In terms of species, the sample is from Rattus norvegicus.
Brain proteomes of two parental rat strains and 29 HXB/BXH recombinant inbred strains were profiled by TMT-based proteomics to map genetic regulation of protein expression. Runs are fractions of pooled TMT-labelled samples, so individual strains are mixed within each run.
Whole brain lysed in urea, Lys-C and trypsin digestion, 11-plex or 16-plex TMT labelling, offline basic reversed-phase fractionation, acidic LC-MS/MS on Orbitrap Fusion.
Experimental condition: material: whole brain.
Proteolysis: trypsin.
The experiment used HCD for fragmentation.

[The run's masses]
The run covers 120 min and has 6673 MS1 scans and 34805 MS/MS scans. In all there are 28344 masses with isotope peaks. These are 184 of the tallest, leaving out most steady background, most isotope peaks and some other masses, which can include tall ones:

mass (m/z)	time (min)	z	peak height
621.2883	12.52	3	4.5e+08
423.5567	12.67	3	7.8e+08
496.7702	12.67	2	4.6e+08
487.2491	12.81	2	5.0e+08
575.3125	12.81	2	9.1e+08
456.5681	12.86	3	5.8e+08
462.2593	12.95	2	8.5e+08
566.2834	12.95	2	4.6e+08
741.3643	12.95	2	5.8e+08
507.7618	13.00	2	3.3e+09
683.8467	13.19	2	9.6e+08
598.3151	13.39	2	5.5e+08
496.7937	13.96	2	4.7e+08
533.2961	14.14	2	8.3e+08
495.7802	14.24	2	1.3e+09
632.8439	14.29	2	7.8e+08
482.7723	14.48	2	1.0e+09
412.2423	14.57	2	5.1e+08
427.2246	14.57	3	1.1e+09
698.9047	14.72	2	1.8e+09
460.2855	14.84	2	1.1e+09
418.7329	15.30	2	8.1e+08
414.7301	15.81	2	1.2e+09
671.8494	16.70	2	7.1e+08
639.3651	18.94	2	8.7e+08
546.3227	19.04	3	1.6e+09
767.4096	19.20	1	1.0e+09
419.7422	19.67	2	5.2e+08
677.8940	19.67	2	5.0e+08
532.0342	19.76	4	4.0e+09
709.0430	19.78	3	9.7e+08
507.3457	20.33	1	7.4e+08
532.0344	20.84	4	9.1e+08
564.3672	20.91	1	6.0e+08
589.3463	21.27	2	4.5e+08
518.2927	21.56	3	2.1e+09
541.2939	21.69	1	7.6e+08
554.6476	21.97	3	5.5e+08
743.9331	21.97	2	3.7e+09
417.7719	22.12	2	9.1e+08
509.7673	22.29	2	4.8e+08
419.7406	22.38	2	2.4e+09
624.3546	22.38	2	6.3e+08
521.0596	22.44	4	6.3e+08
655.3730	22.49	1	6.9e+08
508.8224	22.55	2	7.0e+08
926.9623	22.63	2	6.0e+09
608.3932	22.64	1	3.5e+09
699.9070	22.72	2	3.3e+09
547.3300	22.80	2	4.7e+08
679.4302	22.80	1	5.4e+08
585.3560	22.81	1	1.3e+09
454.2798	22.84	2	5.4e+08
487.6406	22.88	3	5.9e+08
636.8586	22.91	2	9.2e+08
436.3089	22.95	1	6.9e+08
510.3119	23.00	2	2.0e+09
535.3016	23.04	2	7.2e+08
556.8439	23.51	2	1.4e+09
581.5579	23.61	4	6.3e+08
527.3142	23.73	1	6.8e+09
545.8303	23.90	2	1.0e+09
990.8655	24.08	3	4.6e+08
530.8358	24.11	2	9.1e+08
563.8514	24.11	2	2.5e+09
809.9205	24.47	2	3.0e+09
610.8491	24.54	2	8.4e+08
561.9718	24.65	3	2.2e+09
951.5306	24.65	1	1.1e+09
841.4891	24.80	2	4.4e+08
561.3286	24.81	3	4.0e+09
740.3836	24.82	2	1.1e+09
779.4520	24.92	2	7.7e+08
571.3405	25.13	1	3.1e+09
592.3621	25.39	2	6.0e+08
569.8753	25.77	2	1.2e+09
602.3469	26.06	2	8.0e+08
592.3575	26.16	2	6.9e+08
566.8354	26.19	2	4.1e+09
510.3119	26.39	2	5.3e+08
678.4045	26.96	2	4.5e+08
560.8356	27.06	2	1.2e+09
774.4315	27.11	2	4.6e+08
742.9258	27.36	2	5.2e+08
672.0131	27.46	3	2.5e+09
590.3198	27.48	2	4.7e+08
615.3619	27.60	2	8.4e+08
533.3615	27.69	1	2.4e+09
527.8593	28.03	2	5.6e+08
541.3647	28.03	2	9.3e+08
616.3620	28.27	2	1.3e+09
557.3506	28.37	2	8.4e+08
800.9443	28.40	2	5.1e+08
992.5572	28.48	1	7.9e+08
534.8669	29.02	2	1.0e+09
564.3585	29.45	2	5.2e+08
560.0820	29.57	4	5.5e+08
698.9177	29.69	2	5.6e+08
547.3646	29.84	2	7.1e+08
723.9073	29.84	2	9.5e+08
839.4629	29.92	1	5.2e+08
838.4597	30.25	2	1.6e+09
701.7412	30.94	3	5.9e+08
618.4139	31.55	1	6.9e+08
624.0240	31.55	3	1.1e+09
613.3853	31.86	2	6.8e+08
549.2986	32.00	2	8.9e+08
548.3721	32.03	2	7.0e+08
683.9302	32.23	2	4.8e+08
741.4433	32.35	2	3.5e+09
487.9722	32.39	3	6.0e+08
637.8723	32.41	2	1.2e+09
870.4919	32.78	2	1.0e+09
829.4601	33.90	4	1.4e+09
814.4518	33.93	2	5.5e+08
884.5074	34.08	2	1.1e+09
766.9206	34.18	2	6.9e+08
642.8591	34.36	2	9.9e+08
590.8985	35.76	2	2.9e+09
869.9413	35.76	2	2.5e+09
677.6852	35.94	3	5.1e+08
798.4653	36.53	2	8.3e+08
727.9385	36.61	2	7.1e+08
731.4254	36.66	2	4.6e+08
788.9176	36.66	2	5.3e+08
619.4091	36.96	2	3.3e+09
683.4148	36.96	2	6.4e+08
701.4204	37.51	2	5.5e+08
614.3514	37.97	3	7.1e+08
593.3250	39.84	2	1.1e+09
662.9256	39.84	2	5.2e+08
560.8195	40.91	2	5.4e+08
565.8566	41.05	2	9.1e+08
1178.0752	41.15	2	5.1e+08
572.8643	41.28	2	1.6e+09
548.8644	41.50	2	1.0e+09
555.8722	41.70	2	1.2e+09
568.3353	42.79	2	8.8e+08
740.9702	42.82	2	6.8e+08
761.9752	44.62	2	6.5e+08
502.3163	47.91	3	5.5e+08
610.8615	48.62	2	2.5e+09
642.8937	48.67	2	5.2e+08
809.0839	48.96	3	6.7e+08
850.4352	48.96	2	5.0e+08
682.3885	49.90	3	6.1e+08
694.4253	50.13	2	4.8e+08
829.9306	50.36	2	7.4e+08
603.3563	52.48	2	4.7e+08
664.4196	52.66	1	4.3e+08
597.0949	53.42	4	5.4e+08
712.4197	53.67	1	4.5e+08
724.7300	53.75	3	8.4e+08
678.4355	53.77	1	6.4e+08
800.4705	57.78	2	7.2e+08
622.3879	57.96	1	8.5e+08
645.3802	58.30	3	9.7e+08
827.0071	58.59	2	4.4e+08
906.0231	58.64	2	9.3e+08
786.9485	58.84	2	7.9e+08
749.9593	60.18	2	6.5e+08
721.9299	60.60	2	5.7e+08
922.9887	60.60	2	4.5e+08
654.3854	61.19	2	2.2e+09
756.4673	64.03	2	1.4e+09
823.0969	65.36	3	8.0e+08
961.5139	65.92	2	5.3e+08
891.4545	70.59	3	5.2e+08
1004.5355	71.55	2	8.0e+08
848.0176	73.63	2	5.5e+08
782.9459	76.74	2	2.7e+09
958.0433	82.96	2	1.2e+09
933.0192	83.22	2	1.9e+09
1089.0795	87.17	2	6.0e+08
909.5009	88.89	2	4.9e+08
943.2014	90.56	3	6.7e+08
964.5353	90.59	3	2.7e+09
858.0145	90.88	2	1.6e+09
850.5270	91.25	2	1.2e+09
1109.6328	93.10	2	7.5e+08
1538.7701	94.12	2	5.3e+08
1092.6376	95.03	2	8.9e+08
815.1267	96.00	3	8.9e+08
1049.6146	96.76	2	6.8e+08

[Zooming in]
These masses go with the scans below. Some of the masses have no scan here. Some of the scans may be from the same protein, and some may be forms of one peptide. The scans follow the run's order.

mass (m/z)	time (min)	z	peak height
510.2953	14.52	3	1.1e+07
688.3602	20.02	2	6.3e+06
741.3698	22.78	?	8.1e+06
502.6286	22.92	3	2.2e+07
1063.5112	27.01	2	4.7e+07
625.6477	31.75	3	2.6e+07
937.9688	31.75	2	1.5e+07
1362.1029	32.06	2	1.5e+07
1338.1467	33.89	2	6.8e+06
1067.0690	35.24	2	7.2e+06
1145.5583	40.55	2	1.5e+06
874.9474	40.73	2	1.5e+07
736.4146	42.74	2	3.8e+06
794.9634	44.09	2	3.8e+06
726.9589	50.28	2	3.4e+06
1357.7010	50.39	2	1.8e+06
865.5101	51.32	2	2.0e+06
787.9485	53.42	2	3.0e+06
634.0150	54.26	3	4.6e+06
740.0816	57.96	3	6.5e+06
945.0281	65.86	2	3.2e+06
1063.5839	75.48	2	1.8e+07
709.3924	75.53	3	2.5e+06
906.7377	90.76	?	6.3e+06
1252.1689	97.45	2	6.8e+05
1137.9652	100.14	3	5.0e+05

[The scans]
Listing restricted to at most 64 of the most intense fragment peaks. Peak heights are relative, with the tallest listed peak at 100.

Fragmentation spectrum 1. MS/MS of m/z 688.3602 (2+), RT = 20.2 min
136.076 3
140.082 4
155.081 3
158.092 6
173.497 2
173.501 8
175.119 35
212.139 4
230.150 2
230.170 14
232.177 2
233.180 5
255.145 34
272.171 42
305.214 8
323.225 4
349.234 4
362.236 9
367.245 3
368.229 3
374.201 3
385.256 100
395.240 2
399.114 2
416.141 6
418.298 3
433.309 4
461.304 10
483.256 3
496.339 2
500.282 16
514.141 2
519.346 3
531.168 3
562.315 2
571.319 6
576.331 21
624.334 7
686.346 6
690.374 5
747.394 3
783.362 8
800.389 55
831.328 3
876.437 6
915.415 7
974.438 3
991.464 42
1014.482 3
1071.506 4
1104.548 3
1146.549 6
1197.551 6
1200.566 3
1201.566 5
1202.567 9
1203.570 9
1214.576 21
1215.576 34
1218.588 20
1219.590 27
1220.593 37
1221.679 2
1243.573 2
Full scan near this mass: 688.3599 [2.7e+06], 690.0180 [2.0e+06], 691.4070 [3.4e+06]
Ion assignments: 175.119 y1 +R | 272.171 y2 +P | 385.256 y3 +I | 500.282 y4 +D | 686.346 y6 +GE | 800.389 y7 +N | 915.415 y8 +D | 1014.482 y9 +V | 362.236 b1 +(+304.21)-G | 461.304 b2 +V | 576.331 b3 +D | 690.374 b4 +N | 747.394 b5 +G | 876.437 b6 +E | 991.464 b7 +D | 1104.548 b8 +I | 158.092 y1-NH3 | 255.145 y2-NH3 | 367.245 y3-H2O | 368.229 y3-NH3 | 483.256 y4-NH3 | 783.362 y7-NH3 | 974.438 b7-NH3 | 433.309 a2 | 416.141 int(DNGE) | 305.214 cleaved tag
Best match: (+304.21)-GVDNGEDIPR, probability 99%

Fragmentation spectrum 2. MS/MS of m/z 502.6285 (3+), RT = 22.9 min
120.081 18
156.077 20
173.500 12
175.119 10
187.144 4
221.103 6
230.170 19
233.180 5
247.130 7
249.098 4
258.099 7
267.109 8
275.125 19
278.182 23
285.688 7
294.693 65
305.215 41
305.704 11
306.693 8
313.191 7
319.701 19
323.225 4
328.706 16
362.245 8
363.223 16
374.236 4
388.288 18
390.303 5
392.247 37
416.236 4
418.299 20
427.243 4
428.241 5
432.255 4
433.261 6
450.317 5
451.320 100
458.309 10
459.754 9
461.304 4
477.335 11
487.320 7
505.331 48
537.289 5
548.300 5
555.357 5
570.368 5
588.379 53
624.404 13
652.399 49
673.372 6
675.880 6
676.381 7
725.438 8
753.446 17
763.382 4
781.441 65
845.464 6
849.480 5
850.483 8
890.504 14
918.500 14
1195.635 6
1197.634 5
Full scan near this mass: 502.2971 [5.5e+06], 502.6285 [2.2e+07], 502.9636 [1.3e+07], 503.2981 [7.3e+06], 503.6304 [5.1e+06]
Ion assignments: 451.320 y1 +K(+304.21) | 588.379 y2 +H | 294.693 y2²⁺ | 725.438 y3 +H | 363.223 y3²⁺ | 392.247 b1 +(+304.21)-S | 505.331 b2 +L | 652.399 b3 +F | 781.441 b4 +E | 918.500 b5 +H | 459.754 b5²⁺ | 570.368 y2-H2O | 487.320 b2-H2O | 477.335 a2 | 624.404 a3 | 753.446 a4 | 890.504 a5 | 247.130 int(HH-CO) | 249.098 int(EH-H2O) | 267.109 int(EH) | 275.125 int(HH) | 120.081 F immonium | 305.215 cleaved tag
Best match: (+304.21)-SLFEHHK(+304.21), probability 99%

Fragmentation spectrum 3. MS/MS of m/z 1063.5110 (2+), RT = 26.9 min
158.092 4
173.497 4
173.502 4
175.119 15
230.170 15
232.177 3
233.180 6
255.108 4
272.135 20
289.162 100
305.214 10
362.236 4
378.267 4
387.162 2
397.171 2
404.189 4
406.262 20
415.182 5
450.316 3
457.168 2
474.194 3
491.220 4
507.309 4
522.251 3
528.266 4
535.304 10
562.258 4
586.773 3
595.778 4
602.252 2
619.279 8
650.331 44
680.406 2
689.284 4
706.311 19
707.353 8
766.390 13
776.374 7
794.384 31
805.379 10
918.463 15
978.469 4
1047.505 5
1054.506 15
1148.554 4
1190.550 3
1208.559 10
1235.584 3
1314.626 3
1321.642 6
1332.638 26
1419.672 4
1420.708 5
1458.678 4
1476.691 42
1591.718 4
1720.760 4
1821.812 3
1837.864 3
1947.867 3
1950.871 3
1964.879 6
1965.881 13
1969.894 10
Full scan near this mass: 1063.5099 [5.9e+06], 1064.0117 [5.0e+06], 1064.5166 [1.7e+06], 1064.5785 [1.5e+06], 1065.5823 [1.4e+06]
Ion assignments: 175.119 y1 +R | 289.162 y2 +N | 404.189 y3 +D | 491.220 y4 +S | 562.258 y5 +A | 619.279 y6 +G | 706.311 y7 +S | 805.379 y8 +V | 918.463 y9 +L | 1047.505 y10 +E | 1148.554 y11 +T | 1235.584 y12 +S | 1332.638 y13 +P | 1419.672 y14 +S | 1476.691 y15 +G | 1591.718 y16 +D | 1720.760 y17 +E | 406.262 b1 +(+304.21)-T | 535.304 b2 +E | 650.331 b3 +D | 707.353 b4 +G | 794.384 b5 +S | 978.469 b7 +PS | 1208.559 b9 +TE | 1321.642 b10 +L | 1420.708 b11 +V | 1837.864 b16 | 158.092 y1-NH3 | 272.135 y2-NH3 | 387.162 y3-NH3 | 474.194 y4-NH3 | 602.252 y6-NH3 | 689.284 y7-NH3 | 1314.626 y13-H2O | 1458.678 y15-H2O | 776.374 b5-H2O | 1190.550 b9-H2O | 378.267 a1 | 507.309 a2 | 766.390 a5 | 1054.506 p-H2O²⁺ | 415.182 int(PSTE) | 528.266 int(PSTEL) | 305.214 cleaved tag
Best match: (+304.21)-TEDGSPSTELVSGASDNR, probability 99%

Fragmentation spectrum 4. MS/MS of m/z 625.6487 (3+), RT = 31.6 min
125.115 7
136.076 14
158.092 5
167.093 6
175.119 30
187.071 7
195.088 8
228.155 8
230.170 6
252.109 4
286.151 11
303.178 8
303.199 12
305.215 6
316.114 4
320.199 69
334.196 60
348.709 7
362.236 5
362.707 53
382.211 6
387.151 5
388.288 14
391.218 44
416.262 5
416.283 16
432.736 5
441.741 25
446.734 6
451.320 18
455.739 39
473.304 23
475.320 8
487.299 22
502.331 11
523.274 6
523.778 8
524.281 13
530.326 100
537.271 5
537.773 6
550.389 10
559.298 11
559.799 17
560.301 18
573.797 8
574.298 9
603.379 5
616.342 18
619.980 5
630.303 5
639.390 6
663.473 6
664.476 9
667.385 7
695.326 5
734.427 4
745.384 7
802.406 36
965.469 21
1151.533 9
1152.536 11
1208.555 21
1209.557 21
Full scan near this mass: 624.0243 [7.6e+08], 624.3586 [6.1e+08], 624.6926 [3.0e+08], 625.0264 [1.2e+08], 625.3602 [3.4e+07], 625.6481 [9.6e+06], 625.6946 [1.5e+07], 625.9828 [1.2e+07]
Ion assignments: 175.119 y1 +R | 1151.533 y11 | 1208.555 y12 +G | 473.304 b2 +(+304.21)-AP | 530.326 b3 +G | 667.385 b4 +H | 334.196 b4²⁺ | 362.707 b5²⁺ +G | 441.741 b7²⁺ +AS | 158.092 y1-NH3 | 559.298 y5-H2O | 432.736 b7-H2O²⁺ | 502.331 a3 | 639.390 a4 | 252.109 int(GHG) | 305.215 cleaved tag | 1152.536 y11+i | 1209.557 y12+i
Best match: (+304.21)-APGHGASVDDSPFGTR, probability 85%

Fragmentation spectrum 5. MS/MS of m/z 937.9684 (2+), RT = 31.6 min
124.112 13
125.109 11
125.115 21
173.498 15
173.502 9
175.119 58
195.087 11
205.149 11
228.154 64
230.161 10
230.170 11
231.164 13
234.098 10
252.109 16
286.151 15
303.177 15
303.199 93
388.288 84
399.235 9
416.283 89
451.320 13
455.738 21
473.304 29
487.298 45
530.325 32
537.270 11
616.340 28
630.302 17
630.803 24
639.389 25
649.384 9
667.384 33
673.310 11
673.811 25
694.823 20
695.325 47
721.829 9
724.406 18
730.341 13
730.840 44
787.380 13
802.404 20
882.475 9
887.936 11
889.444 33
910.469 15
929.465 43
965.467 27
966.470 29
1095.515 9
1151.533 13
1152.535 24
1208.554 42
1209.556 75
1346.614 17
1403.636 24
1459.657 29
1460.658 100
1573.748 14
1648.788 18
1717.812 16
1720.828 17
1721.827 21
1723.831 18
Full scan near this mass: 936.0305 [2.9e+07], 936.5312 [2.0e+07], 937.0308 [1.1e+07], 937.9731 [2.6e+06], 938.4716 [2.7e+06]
Same neutral mass as scan 4, in a different charge state and at about the same time. Recurring here: scan 4's b2, b3, b4, y1, y11 and y12.
Ion assignments: 175.119 y1 +R | 1151.533 y11 | 1208.554 y12 +G | 673.310 y13²⁺ +H | 473.304 b2 +(+304.21)-AP | 530.325 b3 +G | 667.384 b4 +H | 724.406 b5 +G | 882.475 b7 +AS | 639.389 a4
Best match: (+304.21)-APGHGASVDDSPFGTR, probability 90%

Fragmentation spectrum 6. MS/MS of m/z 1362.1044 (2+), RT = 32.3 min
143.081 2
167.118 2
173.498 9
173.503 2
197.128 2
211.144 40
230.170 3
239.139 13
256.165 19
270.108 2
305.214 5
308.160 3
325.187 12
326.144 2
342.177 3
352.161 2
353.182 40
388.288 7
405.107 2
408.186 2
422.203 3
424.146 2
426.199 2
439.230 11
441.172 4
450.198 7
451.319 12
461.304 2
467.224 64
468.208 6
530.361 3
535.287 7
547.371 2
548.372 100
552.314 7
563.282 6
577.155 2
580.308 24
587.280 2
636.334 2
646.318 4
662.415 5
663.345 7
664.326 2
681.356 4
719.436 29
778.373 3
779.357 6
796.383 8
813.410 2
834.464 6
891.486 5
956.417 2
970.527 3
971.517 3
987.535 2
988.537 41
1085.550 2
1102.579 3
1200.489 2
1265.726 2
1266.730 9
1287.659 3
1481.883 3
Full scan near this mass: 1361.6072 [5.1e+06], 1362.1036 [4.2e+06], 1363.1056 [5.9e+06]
Ion assignments: 451.319 y1 +K(+304.21) | 548.372 y2 +P | 662.415 y3 +N | 719.436 y4 +G | 834.464 y5 +D | 891.486 y6 +G | 988.537 y7 +P | 1102.579 y8 +N | 1287.659 y11 +GGA | 530.361 y2-H2O | 970.527 y7-H2O | 971.517 y7-NH3 | 1085.550 y8-NH3 | 779.357 y14-NH3²⁺ | 239.139 b2-CH4SO | 353.182 b3-CH4SO | 467.224 b4-CH4SO | 580.308 b5-CH4SO | 681.356 b6-CH4SO | 796.383 b7-CH4SO | 956.417 b8-CH4SO | 1200.489 b10-CH4SO | 270.108 int(PGD) | 342.177 int(LNN) | 405.107 int(DC(+57.02)E) | 441.172 int(PGDGN) | 305.214 cleaved tag
Best match: (+42.01)-M(+15.99)LNNLTDC(+57.02)EDGDGGANPGDGNPK(+304.21), probability 90%

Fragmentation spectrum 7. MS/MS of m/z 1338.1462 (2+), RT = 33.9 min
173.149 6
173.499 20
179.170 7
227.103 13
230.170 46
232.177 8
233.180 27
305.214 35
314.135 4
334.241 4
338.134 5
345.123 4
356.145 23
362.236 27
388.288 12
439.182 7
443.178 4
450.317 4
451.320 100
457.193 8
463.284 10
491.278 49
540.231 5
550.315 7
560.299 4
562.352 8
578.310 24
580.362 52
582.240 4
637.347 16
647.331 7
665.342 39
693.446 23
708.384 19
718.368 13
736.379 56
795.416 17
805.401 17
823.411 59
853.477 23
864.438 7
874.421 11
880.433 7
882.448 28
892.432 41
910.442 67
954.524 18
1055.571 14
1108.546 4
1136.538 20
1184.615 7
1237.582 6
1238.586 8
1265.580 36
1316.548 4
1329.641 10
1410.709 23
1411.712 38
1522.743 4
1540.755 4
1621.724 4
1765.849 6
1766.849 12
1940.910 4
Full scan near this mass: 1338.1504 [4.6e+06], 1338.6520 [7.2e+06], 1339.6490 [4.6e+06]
Ion assignments: 451.320 y1 +K(+304.21) | 580.362 y2 +E | 693.446 y3 +L | 853.477 y4 +C(+57.02) | 954.524 y5 +T | 1055.571 y6 +T | 1184.615 y7 +E | 1410.709 y9 +PE | 1765.849 y12 +PEE | 362.236 b1 +(+304.21)-G | 491.278 b2 +E | 578.310 b3 +S | 665.342 b4 +S | 736.379 b5 +A | 823.411 b6 +S | 910.442 b7 +S | 1136.538 b9 +PE | 1265.580 b10 +E | 562.352 y2-H2O | 874.421 y12-H2O²⁺ | 560.299 b3-H2O | 647.331 b4-H2O | 718.368 b5-H2O | 805.401 b6-H2O | 892.432 b7-H2O | 334.241 a1 | 463.284 a2 | 550.315 a3 | 637.347 a4 | 708.384 a5 | 795.416 a6 | 882.448 a7 | 1108.546 a9 | 1237.582 a10 | 1329.641 p-NH3²⁺ | 227.103 int(PE) | 314.135 int(SPE) | 338.134 int(PEE-H2O) | 356.145 int(PEE) | 443.178 int(SPEE) | 457.193 int(PEET) | 582.240 int(PEEPE) | 305.214 cleaved tag | 1238.586 a10+i | 1411.712 y9+i | 1766.849 y12+i
Best match: (+304.21)-GESSASSPEEPEETTC(+57.02)LEK(+304.21), probability 99%

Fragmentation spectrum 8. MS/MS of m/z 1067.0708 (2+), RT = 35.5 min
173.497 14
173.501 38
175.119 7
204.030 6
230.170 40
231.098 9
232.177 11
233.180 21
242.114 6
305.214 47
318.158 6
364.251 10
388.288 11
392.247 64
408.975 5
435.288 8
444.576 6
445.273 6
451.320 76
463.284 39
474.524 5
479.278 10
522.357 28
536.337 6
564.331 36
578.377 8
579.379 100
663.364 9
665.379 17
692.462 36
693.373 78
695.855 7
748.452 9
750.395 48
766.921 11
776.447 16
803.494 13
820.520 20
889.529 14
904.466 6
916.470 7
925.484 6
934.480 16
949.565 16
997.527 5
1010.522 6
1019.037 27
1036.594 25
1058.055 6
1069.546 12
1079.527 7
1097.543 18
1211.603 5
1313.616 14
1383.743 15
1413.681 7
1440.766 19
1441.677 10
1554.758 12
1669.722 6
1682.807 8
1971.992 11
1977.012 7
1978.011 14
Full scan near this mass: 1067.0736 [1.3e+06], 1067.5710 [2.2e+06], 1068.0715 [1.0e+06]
Ion assignments: 451.320 y1 +K(+304.21) | 522.357 y2 +A | 579.379 y3 +G | 692.462 y4 +L | 820.520 y5 +Q | 949.565 y6 +E | 1036.594 y7 +S | 1383.743 y10 +PSY | 1440.766 y11 +G | 392.247 b1 +(+304.21)-S | 463.284 b2 +A | 564.331 b3 +T | 693.373 b4 +E | 750.395 b5 +G | 934.480 b7 +PS | 1097.543 b8 +Y | 1313.616 b10 +SE | 1441.677 b11 +Q | 1554.758 b12 +L | 1682.807 b14 +GA | 803.494 y5-NH3 | 445.273 b2-H2O | 916.470 b7-H2O | 1079.527 b8-H2O | 364.251 a1 | 435.288 a2 | 536.337 a3 | 665.379 a4 | 1069.546 a8 | 1413.681 a11 | 1058.055 p-H2O²⁺ | 231.098 int(TE) | 242.114 int(GPS) | 305.214 cleaved tag
Best match: (+304.21)-SATEGPSYSEQLGAK(+304.21), probability 99%

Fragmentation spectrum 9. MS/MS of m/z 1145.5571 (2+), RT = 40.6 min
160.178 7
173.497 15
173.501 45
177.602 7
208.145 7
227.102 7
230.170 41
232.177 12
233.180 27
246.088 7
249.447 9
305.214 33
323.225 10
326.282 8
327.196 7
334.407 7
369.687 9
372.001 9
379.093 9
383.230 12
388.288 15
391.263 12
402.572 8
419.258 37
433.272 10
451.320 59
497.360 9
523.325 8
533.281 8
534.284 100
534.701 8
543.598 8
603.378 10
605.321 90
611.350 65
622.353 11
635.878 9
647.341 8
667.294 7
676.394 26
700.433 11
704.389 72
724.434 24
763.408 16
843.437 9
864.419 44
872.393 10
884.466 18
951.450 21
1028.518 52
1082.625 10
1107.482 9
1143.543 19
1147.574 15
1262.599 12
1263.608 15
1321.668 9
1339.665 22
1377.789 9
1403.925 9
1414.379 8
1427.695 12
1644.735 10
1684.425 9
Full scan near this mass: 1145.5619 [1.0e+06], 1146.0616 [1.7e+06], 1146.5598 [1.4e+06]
Ion assignments: 451.320 y1 +K(+304.21) | 611.350 y2 +C(+57.02) | 724.434 y3 +I | 884.466 y4 +C(+57.02) | 1028.518 y6 +GS | 1143.543 y7 +D | 1339.665 y9 +PV | 419.258 b1 +(+304.21)-N | 534.284 b2 +D | 605.321 b3 +A | 704.389 b4 +V | 864.419 b5 +C(+57.02) | 951.450 b6 +S | 1147.574 b8 +PV | 1262.599 b9 +D | 391.263 a1 | 676.394 a4 | 305.214 cleaved tag | 1263.608 b9+i
Best match: (+304.21)-NDAVC(+57.02)SPVDGSC(+57.02)IC(+57.02)K(+304.21), probability 99%

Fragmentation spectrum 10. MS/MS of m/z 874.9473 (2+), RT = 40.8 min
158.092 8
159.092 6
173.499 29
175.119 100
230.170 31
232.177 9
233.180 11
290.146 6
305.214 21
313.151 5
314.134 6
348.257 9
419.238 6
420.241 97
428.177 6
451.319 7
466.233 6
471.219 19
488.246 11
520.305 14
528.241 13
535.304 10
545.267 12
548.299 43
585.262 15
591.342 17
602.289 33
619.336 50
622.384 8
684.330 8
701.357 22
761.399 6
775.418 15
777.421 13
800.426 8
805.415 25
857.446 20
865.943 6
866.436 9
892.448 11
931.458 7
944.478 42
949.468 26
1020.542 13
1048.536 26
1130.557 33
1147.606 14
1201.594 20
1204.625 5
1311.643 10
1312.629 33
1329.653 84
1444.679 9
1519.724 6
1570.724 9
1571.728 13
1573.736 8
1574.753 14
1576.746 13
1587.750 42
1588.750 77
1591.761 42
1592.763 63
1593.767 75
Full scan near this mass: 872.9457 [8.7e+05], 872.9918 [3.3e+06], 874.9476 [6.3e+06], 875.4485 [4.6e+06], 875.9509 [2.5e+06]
Ion assignments: 175.119 y1 +R | 290.146 y2 +D | 488.246 y4 +PT | 545.267 y5 +G | 602.289 y6 +G | 701.357 y7 +V | 800.426 y8 +V | 857.446 y9 +G | 944.478 y10 +S | 1130.557 y11 +W | 1201.594 y12 +A | 1329.653 y13 +Q | 420.241 b1 +(+304.21)-D | 548.299 b2 +Q | 619.336 b3 +A | 805.415 b4 +W | 892.448 b5 +S | 949.468 b6 +G | 1048.536 b7 +V | 1147.606 b8 +V | 1204.625 b9 +G | 158.092 y1-NH3 | 471.219 y4-NH3 | 528.241 y5-NH3 | 585.262 y6-NH3 | 684.330 y7-NH3 | 1311.643 y13-H2O | 1312.629 y13-NH3 | 931.458 b6-H2O | 520.305 a2 | 591.342 a3 | 777.421 a4 | 1020.542 a7 | 865.943 p-H2O²⁺ | 866.436 p-NH3²⁺ | 313.151 int(GGPT) | 314.134 int(PTD) | 159.092 W immonium | 305.214 cleaved tag
Best match: (+304.21)-DQAWSGVVGGPTDR, probability 99%

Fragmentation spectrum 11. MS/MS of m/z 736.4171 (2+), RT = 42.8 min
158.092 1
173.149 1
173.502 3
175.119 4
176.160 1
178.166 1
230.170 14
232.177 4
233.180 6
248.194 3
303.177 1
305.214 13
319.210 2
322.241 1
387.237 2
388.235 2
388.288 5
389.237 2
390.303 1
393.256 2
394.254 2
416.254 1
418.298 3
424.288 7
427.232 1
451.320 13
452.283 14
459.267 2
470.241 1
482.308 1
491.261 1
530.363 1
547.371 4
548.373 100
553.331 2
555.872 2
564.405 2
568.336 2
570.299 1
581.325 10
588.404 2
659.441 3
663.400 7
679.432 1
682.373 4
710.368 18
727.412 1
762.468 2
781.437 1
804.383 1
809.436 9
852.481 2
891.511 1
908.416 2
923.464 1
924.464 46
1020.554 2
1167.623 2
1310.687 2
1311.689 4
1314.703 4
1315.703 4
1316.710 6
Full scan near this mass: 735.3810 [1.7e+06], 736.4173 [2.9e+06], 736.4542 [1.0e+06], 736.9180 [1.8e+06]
Ion assignments: 451.320 y1 +K(+304.21) | 548.373 y2 +P | 663.400 y3 +D | 762.468 y4 +V | 891.511 y5 +E | 1020.554 y6 +E | 452.283 b1 +(+304.21)-F | 581.325 b2 +E | 710.368 b3 +E | 809.436 b4 +V | 924.464 b5 +D | 530.363 y2-H2O | 424.288 a1 | 553.331 a2 | 682.373 a3 | 781.437 a4 | 727.412 p-H2O²⁺ | 305.214 cleaved tag
Best match: (+304.21)-FEEVDPK(+304.21), probability 99%

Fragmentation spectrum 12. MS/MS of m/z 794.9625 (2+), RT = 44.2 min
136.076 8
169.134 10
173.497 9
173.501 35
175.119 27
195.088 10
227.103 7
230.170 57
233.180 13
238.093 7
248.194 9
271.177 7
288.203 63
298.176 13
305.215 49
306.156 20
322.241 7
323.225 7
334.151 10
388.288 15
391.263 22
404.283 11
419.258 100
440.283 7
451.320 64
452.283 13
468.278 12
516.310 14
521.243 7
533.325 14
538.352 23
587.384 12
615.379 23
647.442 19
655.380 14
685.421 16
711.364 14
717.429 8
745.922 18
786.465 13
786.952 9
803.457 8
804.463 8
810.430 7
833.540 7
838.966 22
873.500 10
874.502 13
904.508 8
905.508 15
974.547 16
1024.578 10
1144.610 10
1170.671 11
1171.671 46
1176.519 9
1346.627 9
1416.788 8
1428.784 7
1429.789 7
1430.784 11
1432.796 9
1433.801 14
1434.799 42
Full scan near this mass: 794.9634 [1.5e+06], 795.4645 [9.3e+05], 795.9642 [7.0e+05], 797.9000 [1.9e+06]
Ion assignments: 451.320 y1 +K(+304.21) | 538.352 y2 +S | 685.421 y3 +F | 786.465 y4 +T | 873.500 y5 +S | 974.547 y6 +T | 1170.671 y8 +PV | 419.258 b1 +(+304.21)-N | 516.310 b2 +P | 615.379 b3 +V | 803.457 b5 +TS | 904.508 b6 +T | 391.263 a1 | 587.384 a3 | 298.176 int(PVT) | 305.215 cleaved tag | 804.463 b5+i
Best match: (+304.21)-NPVTSTFSK(+304.21), probability 99%

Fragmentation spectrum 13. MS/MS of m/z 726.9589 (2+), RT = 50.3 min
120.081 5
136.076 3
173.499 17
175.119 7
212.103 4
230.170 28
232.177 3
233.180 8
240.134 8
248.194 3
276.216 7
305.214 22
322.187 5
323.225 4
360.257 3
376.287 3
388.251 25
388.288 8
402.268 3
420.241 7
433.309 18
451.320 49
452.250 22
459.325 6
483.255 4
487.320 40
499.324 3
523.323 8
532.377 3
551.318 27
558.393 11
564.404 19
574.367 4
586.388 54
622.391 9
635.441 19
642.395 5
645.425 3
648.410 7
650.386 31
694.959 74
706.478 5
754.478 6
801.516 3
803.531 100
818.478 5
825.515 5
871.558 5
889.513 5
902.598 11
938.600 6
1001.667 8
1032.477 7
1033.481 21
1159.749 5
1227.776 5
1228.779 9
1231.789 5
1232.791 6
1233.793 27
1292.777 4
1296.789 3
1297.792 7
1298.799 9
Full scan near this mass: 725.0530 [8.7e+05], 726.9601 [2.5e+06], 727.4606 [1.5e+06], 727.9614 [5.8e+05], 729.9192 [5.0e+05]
Ion assignments: 451.320 y1 +K(+304.21) | 564.404 y2 +L | 635.441 y3 +A | 706.478 y4 +A | 803.531 y5 +P | 402.268 y5²⁺ | 902.598 y6 +V | 1001.667 y7 +V | 452.250 b1 +(+304.21)-M(+15.99) | 551.318 b2 +V | 650.386 b3 +V | 818.478 b5 +PA | 889.513 b6 +A | 433.309 y1-H2O | 487.320 b2-CH4SO | 586.388 b3-CH4SO | 754.478 b5-CH4SO | 825.515 b6-CH4SO | 938.600 b7-CH4SO | 523.323 a2 | 622.391 a3 | 694.959 p-CH4SO²⁺ | 240.134 int(PAA) | 305.214 cleaved tag
Best match: (+304.21)-M(+15.99)VVPAALK(+304.21), probability 99%

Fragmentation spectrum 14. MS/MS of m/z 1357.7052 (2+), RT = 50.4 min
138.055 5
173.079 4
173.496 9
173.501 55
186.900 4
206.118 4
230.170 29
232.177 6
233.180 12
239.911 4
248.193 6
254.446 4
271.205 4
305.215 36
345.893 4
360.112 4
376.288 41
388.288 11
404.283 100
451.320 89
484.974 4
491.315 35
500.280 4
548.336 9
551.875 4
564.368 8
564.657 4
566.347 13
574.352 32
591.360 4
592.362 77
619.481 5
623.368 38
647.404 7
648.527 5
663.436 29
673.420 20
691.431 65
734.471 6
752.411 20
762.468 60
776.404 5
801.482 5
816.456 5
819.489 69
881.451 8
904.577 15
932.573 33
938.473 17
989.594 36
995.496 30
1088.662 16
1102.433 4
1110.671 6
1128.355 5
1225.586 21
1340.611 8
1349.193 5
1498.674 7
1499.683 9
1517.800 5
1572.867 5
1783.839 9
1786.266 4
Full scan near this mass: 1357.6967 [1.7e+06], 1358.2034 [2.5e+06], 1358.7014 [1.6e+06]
Ion assignments: 451.320 y1 +K(+304.21) | 566.347 y2 +D | 623.368 y3 +G | 752.411 y4 +E | 881.451 y5 +E | 938.473 y6 +G | 995.496 y7 +G | 1225.586 y9 +TE | 1340.611 y10 +D | 1498.674 y12 +GT | 404.283 b1 +(+304.21)-V | 491.315 b2 +S | 592.362 b3 +T | 691.431 b4 +V | 762.468 b5 +A | 819.489 b6 +G | 932.573 b7 +I | 989.594 b8 +G | 1088.662 b9 +V | 548.336 y2-H2O | 574.352 b3-H2O | 673.420 b4-H2O | 801.482 b6-H2O | 1572.867 b14-H2O | 376.288 a1 | 564.368 a3 | 663.436 a4 | 734.471 a5 | 904.577 a7 | 1349.193 p-NH3²⁺ | 305.215 cleaved tag | 1499.683 y12+i
Best match: (+304.21)-VSTVAGIGVQGTDTEGGEEGDK(+304.21), probability 99%

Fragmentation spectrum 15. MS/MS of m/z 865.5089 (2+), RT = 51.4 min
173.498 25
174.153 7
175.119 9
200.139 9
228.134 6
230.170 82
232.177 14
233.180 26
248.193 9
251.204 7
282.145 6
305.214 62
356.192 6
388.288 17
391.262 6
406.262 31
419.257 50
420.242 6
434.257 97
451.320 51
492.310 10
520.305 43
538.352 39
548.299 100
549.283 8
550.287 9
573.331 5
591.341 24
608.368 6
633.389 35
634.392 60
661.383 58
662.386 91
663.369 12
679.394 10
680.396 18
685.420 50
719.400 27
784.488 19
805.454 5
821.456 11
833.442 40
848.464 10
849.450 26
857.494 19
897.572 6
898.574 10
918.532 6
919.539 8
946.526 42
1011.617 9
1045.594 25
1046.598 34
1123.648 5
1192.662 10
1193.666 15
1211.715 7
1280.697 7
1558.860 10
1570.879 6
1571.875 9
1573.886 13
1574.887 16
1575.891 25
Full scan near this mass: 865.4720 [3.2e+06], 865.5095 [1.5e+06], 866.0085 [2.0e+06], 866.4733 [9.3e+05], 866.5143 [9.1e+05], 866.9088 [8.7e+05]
Ion assignments: 451.320 y1 +K(+304.21) | 538.352 y2 +S | 685.420 y3 +F | 784.488 y4 +V | 897.572 y5 +L | 1011.617 y6 +N | 419.257 b1 +(+304.21)-N | 520.305 b2 +T | 591.341 b3 +A | 719.400 b4 +Q | 833.442 b5 +N | 946.526 b6 +L | 1045.594 b7 +V | 1192.662 b8 +F | 573.331 b3-H2O | 391.262 a1 | 492.310 a2 | 805.454 a5 | 918.532 a6 | 356.192 int(QNL) | 305.214 cleaved tag
Best match: (+304.21)-NTAQNLVFSK(+304.21), probability 99%

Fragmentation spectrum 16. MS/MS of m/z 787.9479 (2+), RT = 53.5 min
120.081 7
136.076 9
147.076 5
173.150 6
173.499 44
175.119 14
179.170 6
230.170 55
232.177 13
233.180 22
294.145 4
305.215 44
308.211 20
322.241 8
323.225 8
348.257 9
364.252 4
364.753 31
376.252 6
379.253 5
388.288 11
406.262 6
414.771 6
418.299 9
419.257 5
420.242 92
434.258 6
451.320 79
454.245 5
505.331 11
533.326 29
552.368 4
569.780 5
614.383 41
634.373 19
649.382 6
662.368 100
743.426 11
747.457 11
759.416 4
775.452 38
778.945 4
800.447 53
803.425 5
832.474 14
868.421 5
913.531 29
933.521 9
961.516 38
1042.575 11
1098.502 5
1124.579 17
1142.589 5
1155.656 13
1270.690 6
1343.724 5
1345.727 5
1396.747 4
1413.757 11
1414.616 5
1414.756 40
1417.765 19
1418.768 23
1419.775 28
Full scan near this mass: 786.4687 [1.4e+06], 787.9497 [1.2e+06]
Ion assignments: 451.320 y1 +K(+304.21) | 614.383 y2 +Y | 743.426 y3 +E | 800.447 y4 +G | 913.531 y5 +I | 1042.575 y6 +E | 1155.656 y7 +L | 420.242 b1 +(+304.21)-D | 533.326 b2 +L | 662.368 b3 +E | 775.452 b4 +I | 832.474 b5 +G | 961.516 b6 +E | 1124.579 b7 +Y | 505.331 a2 | 634.373 a3 | 747.457 a4 | 933.521 a6 | 778.945 p-H2O²⁺ | 136.076 Y immonium | 305.215 cleaved tag
Best match: (+304.21)-DLEIGEYK(+304.21), probability 99%

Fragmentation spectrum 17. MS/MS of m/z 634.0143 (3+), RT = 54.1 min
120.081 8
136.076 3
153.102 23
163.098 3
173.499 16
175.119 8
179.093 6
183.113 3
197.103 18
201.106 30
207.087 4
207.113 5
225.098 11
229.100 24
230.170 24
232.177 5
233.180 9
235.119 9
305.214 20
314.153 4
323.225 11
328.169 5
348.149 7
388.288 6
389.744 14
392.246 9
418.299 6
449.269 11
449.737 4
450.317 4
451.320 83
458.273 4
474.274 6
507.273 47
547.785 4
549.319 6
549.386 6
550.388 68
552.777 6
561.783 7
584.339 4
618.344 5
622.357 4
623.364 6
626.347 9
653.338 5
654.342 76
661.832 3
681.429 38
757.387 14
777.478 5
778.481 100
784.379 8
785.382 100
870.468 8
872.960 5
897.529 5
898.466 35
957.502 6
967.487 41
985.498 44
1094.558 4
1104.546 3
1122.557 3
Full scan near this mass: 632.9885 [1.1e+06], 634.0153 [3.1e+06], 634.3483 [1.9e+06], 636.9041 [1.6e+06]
Ion assignments: 451.320 y1 +K(+304.21) | 550.388 y2 +V | 681.429 y3 +M | 778.481 y4 +P | 389.744 y4²⁺ | 458.273 y5²⁺ +H | 392.246 b1 +(+304.21)-S | 507.273 b2 +D | 654.342 b3 +F | 785.382 b4 +M | 898.466 b5 +I | 985.498 b6 +S | 1122.557 b7 +H | 561.783 b7²⁺ | 967.487 b6-H2O | 1104.546 b7-H2O | 552.777 b7-H2O²⁺ | 626.347 a3 | 757.387 a4 | 870.468 a5 | 957.502 a6 | 1094.558 a7 | 197.103 int(SH-CO) | 201.106 int(PM-CO) | 207.087 int(SH-H2O) | 225.098 int(SH) | 229.100 int(PM) | 235.119 int(HP) | 328.169 int(PMV) | 120.081 F immonium | 305.214 cleaved tag
Best match: (+304.21)-SDFMISHPMVK(+304.21), probability 99%

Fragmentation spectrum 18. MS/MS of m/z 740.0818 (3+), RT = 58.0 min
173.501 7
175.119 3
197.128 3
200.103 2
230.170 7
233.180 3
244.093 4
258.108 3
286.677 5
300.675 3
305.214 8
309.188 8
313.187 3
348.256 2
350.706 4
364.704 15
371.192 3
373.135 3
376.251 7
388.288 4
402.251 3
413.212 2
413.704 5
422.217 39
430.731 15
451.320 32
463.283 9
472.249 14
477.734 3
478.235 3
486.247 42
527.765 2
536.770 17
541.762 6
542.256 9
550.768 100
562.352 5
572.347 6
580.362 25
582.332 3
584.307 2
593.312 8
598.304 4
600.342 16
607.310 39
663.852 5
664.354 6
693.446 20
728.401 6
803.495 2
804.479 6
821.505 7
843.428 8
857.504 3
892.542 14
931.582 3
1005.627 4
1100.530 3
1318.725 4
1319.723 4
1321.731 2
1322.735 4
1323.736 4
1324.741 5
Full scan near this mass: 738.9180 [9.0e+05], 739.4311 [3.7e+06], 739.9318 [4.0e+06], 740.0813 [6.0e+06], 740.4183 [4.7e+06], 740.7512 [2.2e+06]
Ion assignments: 451.320 y1 +K(+304.21) | 580.362 y2 +E | 693.446 y3 +L | 821.505 y4 +Q | 892.542 y5 +A | 1005.627 y6 +L | 376.251 b1 +(+304.21)-A | 463.283 b2 +S | 600.342 b3 +H | 300.675 b3²⁺ | 728.401 b4 +Q | 364.704 b4²⁺ | 843.428 b5 +D | 422.217 b5²⁺ | 486.247 b6²⁺ +Q | 1100.530 b7 +E | 550.768 b7²⁺ | 607.310 b8²⁺ +L | 663.852 b9²⁺ +L | 562.352 y2-H2O | 803.495 y4-H2O | 804.479 y4-NH3 | 402.251 y4-H2O²⁺ | 582.332 b3-H2O | 413.212 b5-H2O²⁺ | 413.704 b5-NH3²⁺ | 477.734 b6-NH3²⁺ | 541.762 b7-H2O²⁺ | 542.256 b7-NH3²⁺ | 598.304 b8-H2O²⁺ | 348.256 a1 | 572.347 a3 | 200.103 int(AQ) | 244.093 int(QD) | 258.108 int(QE) | 313.187 int(LAQ) | 371.192 int(QEL) | 373.135 int(DQE) | 305.214 cleaved tag | 478.235 b6-NH3²⁺+i | 664.354 b9²⁺+i
Best match: (+304.21)-ASHQDQELLAQLEK(+304.21), probability 99%

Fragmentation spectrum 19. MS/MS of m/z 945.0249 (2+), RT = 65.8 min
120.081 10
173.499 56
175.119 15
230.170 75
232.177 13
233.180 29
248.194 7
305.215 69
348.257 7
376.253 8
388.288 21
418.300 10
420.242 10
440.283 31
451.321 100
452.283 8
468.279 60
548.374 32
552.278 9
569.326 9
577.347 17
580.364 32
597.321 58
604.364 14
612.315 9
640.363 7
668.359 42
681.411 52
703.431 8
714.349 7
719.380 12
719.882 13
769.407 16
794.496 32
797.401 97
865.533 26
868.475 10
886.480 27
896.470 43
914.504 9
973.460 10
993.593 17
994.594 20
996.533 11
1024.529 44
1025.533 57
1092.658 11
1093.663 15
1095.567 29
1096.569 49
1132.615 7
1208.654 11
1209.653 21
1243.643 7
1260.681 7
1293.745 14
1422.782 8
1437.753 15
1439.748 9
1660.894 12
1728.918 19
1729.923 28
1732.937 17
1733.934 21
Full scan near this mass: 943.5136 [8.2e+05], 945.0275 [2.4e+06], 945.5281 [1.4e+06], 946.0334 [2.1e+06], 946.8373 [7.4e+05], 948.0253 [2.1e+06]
Ion assignments: 451.321 y1 +K(+304.21) | 580.364 y2 +E | 681.411 y3 +T | 794.496 y4 +L | 865.533 y5 +A | 993.593 y6 +Q | 1092.658 y7 +V | 468.279 b1 +(+304.21)-Y | 597.321 b2 +E | 668.359 b3 +A | 797.401 b4 +E | 896.470 b5 +V | 1024.529 b6 +Q | 1095.567 b7 +A | 1208.654 b8 +L | 440.283 a1 | 569.326 a2 | 640.363 a3 | 769.407 a4 | 868.475 a5 | 996.533 a6 | 305.215 cleaved tag | 994.594 y6+i
Best match: (+304.21)-YEAEVQALTEK(+304.21), probability 99%

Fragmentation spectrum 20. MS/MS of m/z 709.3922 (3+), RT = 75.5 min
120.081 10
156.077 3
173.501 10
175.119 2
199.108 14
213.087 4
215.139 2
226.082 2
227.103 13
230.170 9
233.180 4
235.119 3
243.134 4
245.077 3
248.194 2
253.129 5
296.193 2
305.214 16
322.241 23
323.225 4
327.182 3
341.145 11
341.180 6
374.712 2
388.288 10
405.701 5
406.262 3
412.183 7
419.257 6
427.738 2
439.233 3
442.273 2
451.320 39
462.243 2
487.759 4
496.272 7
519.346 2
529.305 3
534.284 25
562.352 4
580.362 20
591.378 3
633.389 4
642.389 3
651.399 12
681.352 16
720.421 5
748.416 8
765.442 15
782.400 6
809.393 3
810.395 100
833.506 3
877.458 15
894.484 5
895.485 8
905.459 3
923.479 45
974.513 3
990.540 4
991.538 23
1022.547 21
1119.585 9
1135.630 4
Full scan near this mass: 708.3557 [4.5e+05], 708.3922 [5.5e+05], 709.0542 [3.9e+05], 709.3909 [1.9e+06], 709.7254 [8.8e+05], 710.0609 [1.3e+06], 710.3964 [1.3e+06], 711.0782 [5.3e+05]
Ion assignments: 451.320 y1 +K(+304.21) | 580.362 y2 +E | 651.399 y3 +A | 765.442 y4 +N | 894.484 y5 +E | 991.538 y6 +P | 496.272 y6²⁺ | 419.257 b1 +(+304.21)-N | 534.284 b2 +D | 681.352 b3 +F | 810.395 b4 +E | 923.479 b5 +I | 1022.547 b6 +V | 1135.630 b7 +L | 562.352 y2-H2O | 633.389 y3-H2O | 748.416 y4-NH3 | 374.712 y4-NH3²⁺ | 877.458 y5-NH3 | 439.233 y5-NH3²⁺ | 974.513 y6-NH3 | 487.759 y6-NH3²⁺ | 782.400 a4 | 895.485 a5 | 199.108 int(PE-CO) | 215.139 int(EI-CO) | 227.103 int(PE) | 243.134 int(EI) | 341.145 int(PEN) | 412.183 int(PENA) | 120.081 F immonium | 305.214 cleaved tag
Best match: (+304.21)-NDFEIVLPENAEK(+304.21), probability 99%

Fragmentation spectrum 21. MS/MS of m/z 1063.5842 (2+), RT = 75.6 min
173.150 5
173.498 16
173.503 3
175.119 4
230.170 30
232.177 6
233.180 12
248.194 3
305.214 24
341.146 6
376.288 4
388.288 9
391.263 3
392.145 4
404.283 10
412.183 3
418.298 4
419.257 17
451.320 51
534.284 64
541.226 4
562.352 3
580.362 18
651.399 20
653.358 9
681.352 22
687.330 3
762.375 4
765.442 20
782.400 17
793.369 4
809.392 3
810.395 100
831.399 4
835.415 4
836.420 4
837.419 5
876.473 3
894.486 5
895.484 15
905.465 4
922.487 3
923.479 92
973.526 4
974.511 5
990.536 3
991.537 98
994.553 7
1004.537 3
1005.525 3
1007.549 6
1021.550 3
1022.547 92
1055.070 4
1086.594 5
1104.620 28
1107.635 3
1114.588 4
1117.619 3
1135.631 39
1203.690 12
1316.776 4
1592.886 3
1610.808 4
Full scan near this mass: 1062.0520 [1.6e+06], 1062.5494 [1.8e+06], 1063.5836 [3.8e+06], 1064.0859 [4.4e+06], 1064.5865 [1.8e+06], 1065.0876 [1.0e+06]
Same neutral mass as scan 20, in a different charge state and at about the same time. Recurring here: that scan's b6, b7, y1, y2, y3, y4, y5 and y6.
Ion assignments: 451.320 y1 +K(+304.21) | 580.362 y2 +E | 651.399 y3 +A | 765.442 y4 +N | 894.486 y5 +E | 991.537 y6 +P | 1104.620 y7 +L | 1203.690 y8 +V | 1316.776 y9 +I | 1592.886 y11 +FE | 419.257 b1 +(+304.21)-N | 534.284 b2 +D | 681.352 b3 +F | 810.395 b4 +E | 923.479 b5 +I | 1022.547 b6 +V | 1135.631 b7 +L | 562.352 y2-H2O | 876.473 y5-H2O | 973.526 y6-H2O | 974.511 y6-NH3 | 793.369 b4-NH3 | 905.465 b5-H2O | 1004.537 b6-H2O | 1005.525 b6-NH3 | 1117.619 b7-H2O | 391.263 a1 | 653.358 a3 | 782.400 a4 | 895.484 a5 | 994.553 a6 | 1107.635 a7 | 1055.070 p-NH3²⁺ | 341.146 int(PEN) | 392.145 int(DFE) | 412.183 int(PENA) | 541.226 int(PENAE) | 305.214 cleaved tag
Best match: (+304.21)-NDFEIVLPENAEK(+304.21), probability 99%

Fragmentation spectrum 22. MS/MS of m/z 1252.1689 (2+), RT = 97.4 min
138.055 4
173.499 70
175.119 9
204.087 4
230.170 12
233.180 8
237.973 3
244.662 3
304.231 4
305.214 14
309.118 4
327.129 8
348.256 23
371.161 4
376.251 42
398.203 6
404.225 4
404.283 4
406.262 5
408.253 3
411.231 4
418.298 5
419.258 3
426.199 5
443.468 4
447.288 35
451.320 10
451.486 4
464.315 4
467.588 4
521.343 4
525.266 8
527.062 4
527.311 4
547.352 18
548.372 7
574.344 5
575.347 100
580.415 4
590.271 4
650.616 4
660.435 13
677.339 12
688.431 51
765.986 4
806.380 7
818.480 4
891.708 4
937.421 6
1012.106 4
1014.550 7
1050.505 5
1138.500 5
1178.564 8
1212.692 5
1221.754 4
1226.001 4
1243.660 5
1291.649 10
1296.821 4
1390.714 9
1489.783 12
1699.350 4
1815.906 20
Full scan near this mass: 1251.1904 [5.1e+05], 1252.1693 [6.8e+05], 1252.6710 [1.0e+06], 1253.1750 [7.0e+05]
Ion assignments: 175.119 y1 +R | 404.225 y4 +GAT | 677.339 y6 +LC(+57.02) | 806.380 y7 +E | 937.421 y8 +M | 1050.505 y9 +I | 1178.564 y10 +Q | 1291.649 y11 +L | 1390.714 y12 +V | 1489.783 y13 +V | 1815.906 y16 +PND | 376.251 b1 +(+304.21)-A | 447.288 b2 +A | 575.347 b3 +Q | 688.431 b4 +L | 1014.550 b7 +PND | 1212.692 b9 +VV | 348.256 a1 | 547.352 a3 | 660.435 a4 | 1243.660 p-NH3²⁺ | 327.129 int(PND) | 426.199 int(PNDV) | 525.266 int(PNDVV) | 305.214 cleaved tag
Best match: (+304.21)-AAQLPNDVVLQIMELC(+57.02)GATR, probability 99%

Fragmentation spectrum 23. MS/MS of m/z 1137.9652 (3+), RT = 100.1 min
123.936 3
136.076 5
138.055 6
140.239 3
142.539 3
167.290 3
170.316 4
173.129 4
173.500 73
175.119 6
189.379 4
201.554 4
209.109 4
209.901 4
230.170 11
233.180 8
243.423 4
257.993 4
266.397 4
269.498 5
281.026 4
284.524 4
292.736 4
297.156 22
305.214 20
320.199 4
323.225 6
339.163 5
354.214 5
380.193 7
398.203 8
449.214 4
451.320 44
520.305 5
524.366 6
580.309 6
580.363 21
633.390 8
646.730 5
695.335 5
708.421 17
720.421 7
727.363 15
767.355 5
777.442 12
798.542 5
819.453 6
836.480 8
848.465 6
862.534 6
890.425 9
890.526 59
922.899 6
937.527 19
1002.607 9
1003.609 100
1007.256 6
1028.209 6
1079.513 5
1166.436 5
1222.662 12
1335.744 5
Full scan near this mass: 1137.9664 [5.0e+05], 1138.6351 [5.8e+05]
Ion assignments: 451.320 y1 +K(+304.21) | 580.363 y2 +E | 708.421 y3 +Q | 836.480 y4 +Q | 937.527 y5 +T | 1222.662 y8 +DAV | 1335.744 y9 +L | 520.305 b3 +(+304.21)-GAS | 633.390 b4 +L | 720.421 b5 +S | 777.442 b6 +G | 890.526 b7 +L | 1003.609 b8 +L | 819.453 y4-NH3 | 862.534 a7 | 297.156 int(PAQ) | 398.203 int(PAQT) | 136.076 Y immonium | 305.214 cleaved tag
Best match: (+304.21)-GASLSGLLPAQTSLEYALLDAVTQQEK(+304.21), probability 99%

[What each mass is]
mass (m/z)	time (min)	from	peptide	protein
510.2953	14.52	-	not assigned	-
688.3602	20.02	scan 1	(+304.21)-GVDNGEDIPR	Iqsec2
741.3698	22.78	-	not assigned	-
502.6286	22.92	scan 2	(+304.21)-SLFEHHK(+304.21)	Ppfia3 (or a close relative)
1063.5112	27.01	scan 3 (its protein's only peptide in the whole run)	(+304.21)-TEDGSPSTELVSGASDNR	Elp2 (rests on one peptide)
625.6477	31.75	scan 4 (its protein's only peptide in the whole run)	(+304.21)-APGHGASVDDSPFGTR	Ppfibp1 (rests on one peptide)
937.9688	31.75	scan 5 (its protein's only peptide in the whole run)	(+304.21)-APGHGASVDDSPFGTR	Ppfibp1 (rests on one peptide)
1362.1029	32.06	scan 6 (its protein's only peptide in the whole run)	(+42.01)-M(+15.99)LNNLTDC(+57.02)EDGDGGANPGDGNPK(+304.21)	Slc12a5 (or a close relative) (rests on one peptide)
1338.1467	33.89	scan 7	(+304.21)-GESSASSPEEPEETTC(+57.02)LEK(+304.21)	Akap12
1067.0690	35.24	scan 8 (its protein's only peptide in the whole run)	(+304.21)-SATEGPSYSEQLGAK(+304.21)	Cdkl5 (rests on one peptide)
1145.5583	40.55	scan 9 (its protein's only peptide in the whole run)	(+304.21)-NDAVC(+57.02)SPVDGSC(+57.02)IC(+57.02)K(+304.21)	Megf10 (rests on one peptide)
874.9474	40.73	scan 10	(+304.21)-DQAWSGVVGGPTDR	Cbs
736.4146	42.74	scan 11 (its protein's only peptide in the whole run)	(+304.21)-FEEVDPK(+304.21)	Ndn (rests on one peptide)
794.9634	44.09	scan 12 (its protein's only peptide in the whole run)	(+304.21)-NPVTSTFSK(+304.21)	Prkaa1 (rests on one peptide)
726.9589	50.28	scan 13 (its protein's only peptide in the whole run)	(+304.21)-M(+15.99)VVPAALK(+304.21)	Rpl13a (rests on one peptide)
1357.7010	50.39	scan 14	(+304.21)-VSTVAGIGVQGTDTEGGEEGDK(+304.21)	Nhlrc2
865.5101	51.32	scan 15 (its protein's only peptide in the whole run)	(+304.21)-NTAQNLVFSK(+304.21)	Hlcs (rests on one peptide)
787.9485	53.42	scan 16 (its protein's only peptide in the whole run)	(+304.21)-DLEIGEYK(+304.21)	Cdh1 (rests on one peptide)
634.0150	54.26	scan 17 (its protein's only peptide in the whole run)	(+304.21)-SDFMISHPMVK(+304.21)	Ahi1 (rests on one peptide)
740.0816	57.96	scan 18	(+304.21)-ASHQDQELLAQLEK(+304.21)	Bicd2
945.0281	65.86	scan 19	(+304.21)-YEAEVQALTEK(+304.21)	Bicd2
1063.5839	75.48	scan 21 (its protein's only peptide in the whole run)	(+304.21)-NDFEIVLPENAEK(+304.21)	Cdc5l (rests on one peptide)
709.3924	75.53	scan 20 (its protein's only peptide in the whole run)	(+304.21)-NDFEIVLPENAEK(+304.21)	Cdc5l (rests on one peptide)
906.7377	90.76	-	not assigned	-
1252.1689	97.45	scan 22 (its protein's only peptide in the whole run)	(+304.21)-AAQLPNDVVLQIMELC(+57.02)GATR	Reps1 (rests on one peptide)
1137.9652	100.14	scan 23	(+304.21)-GASLSGLLPAQTSLEYALLDAVTQQEK(+304.21)	Nhlrc2

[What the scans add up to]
- Scans 14 and 23: 2 peptides of NHL repeat containing 2 (Nhlrc2, A0ABK0M4I3). These scans cover residues 8-34 and 311-332 of its 752 residues.
- Scans 18 and 19: 2 peptides of Bicaudal D homolog 2 (Drosophila) (Bicd2, Q496Z1). These scans cover residues 476-486 and 493-506 of its 851 residues.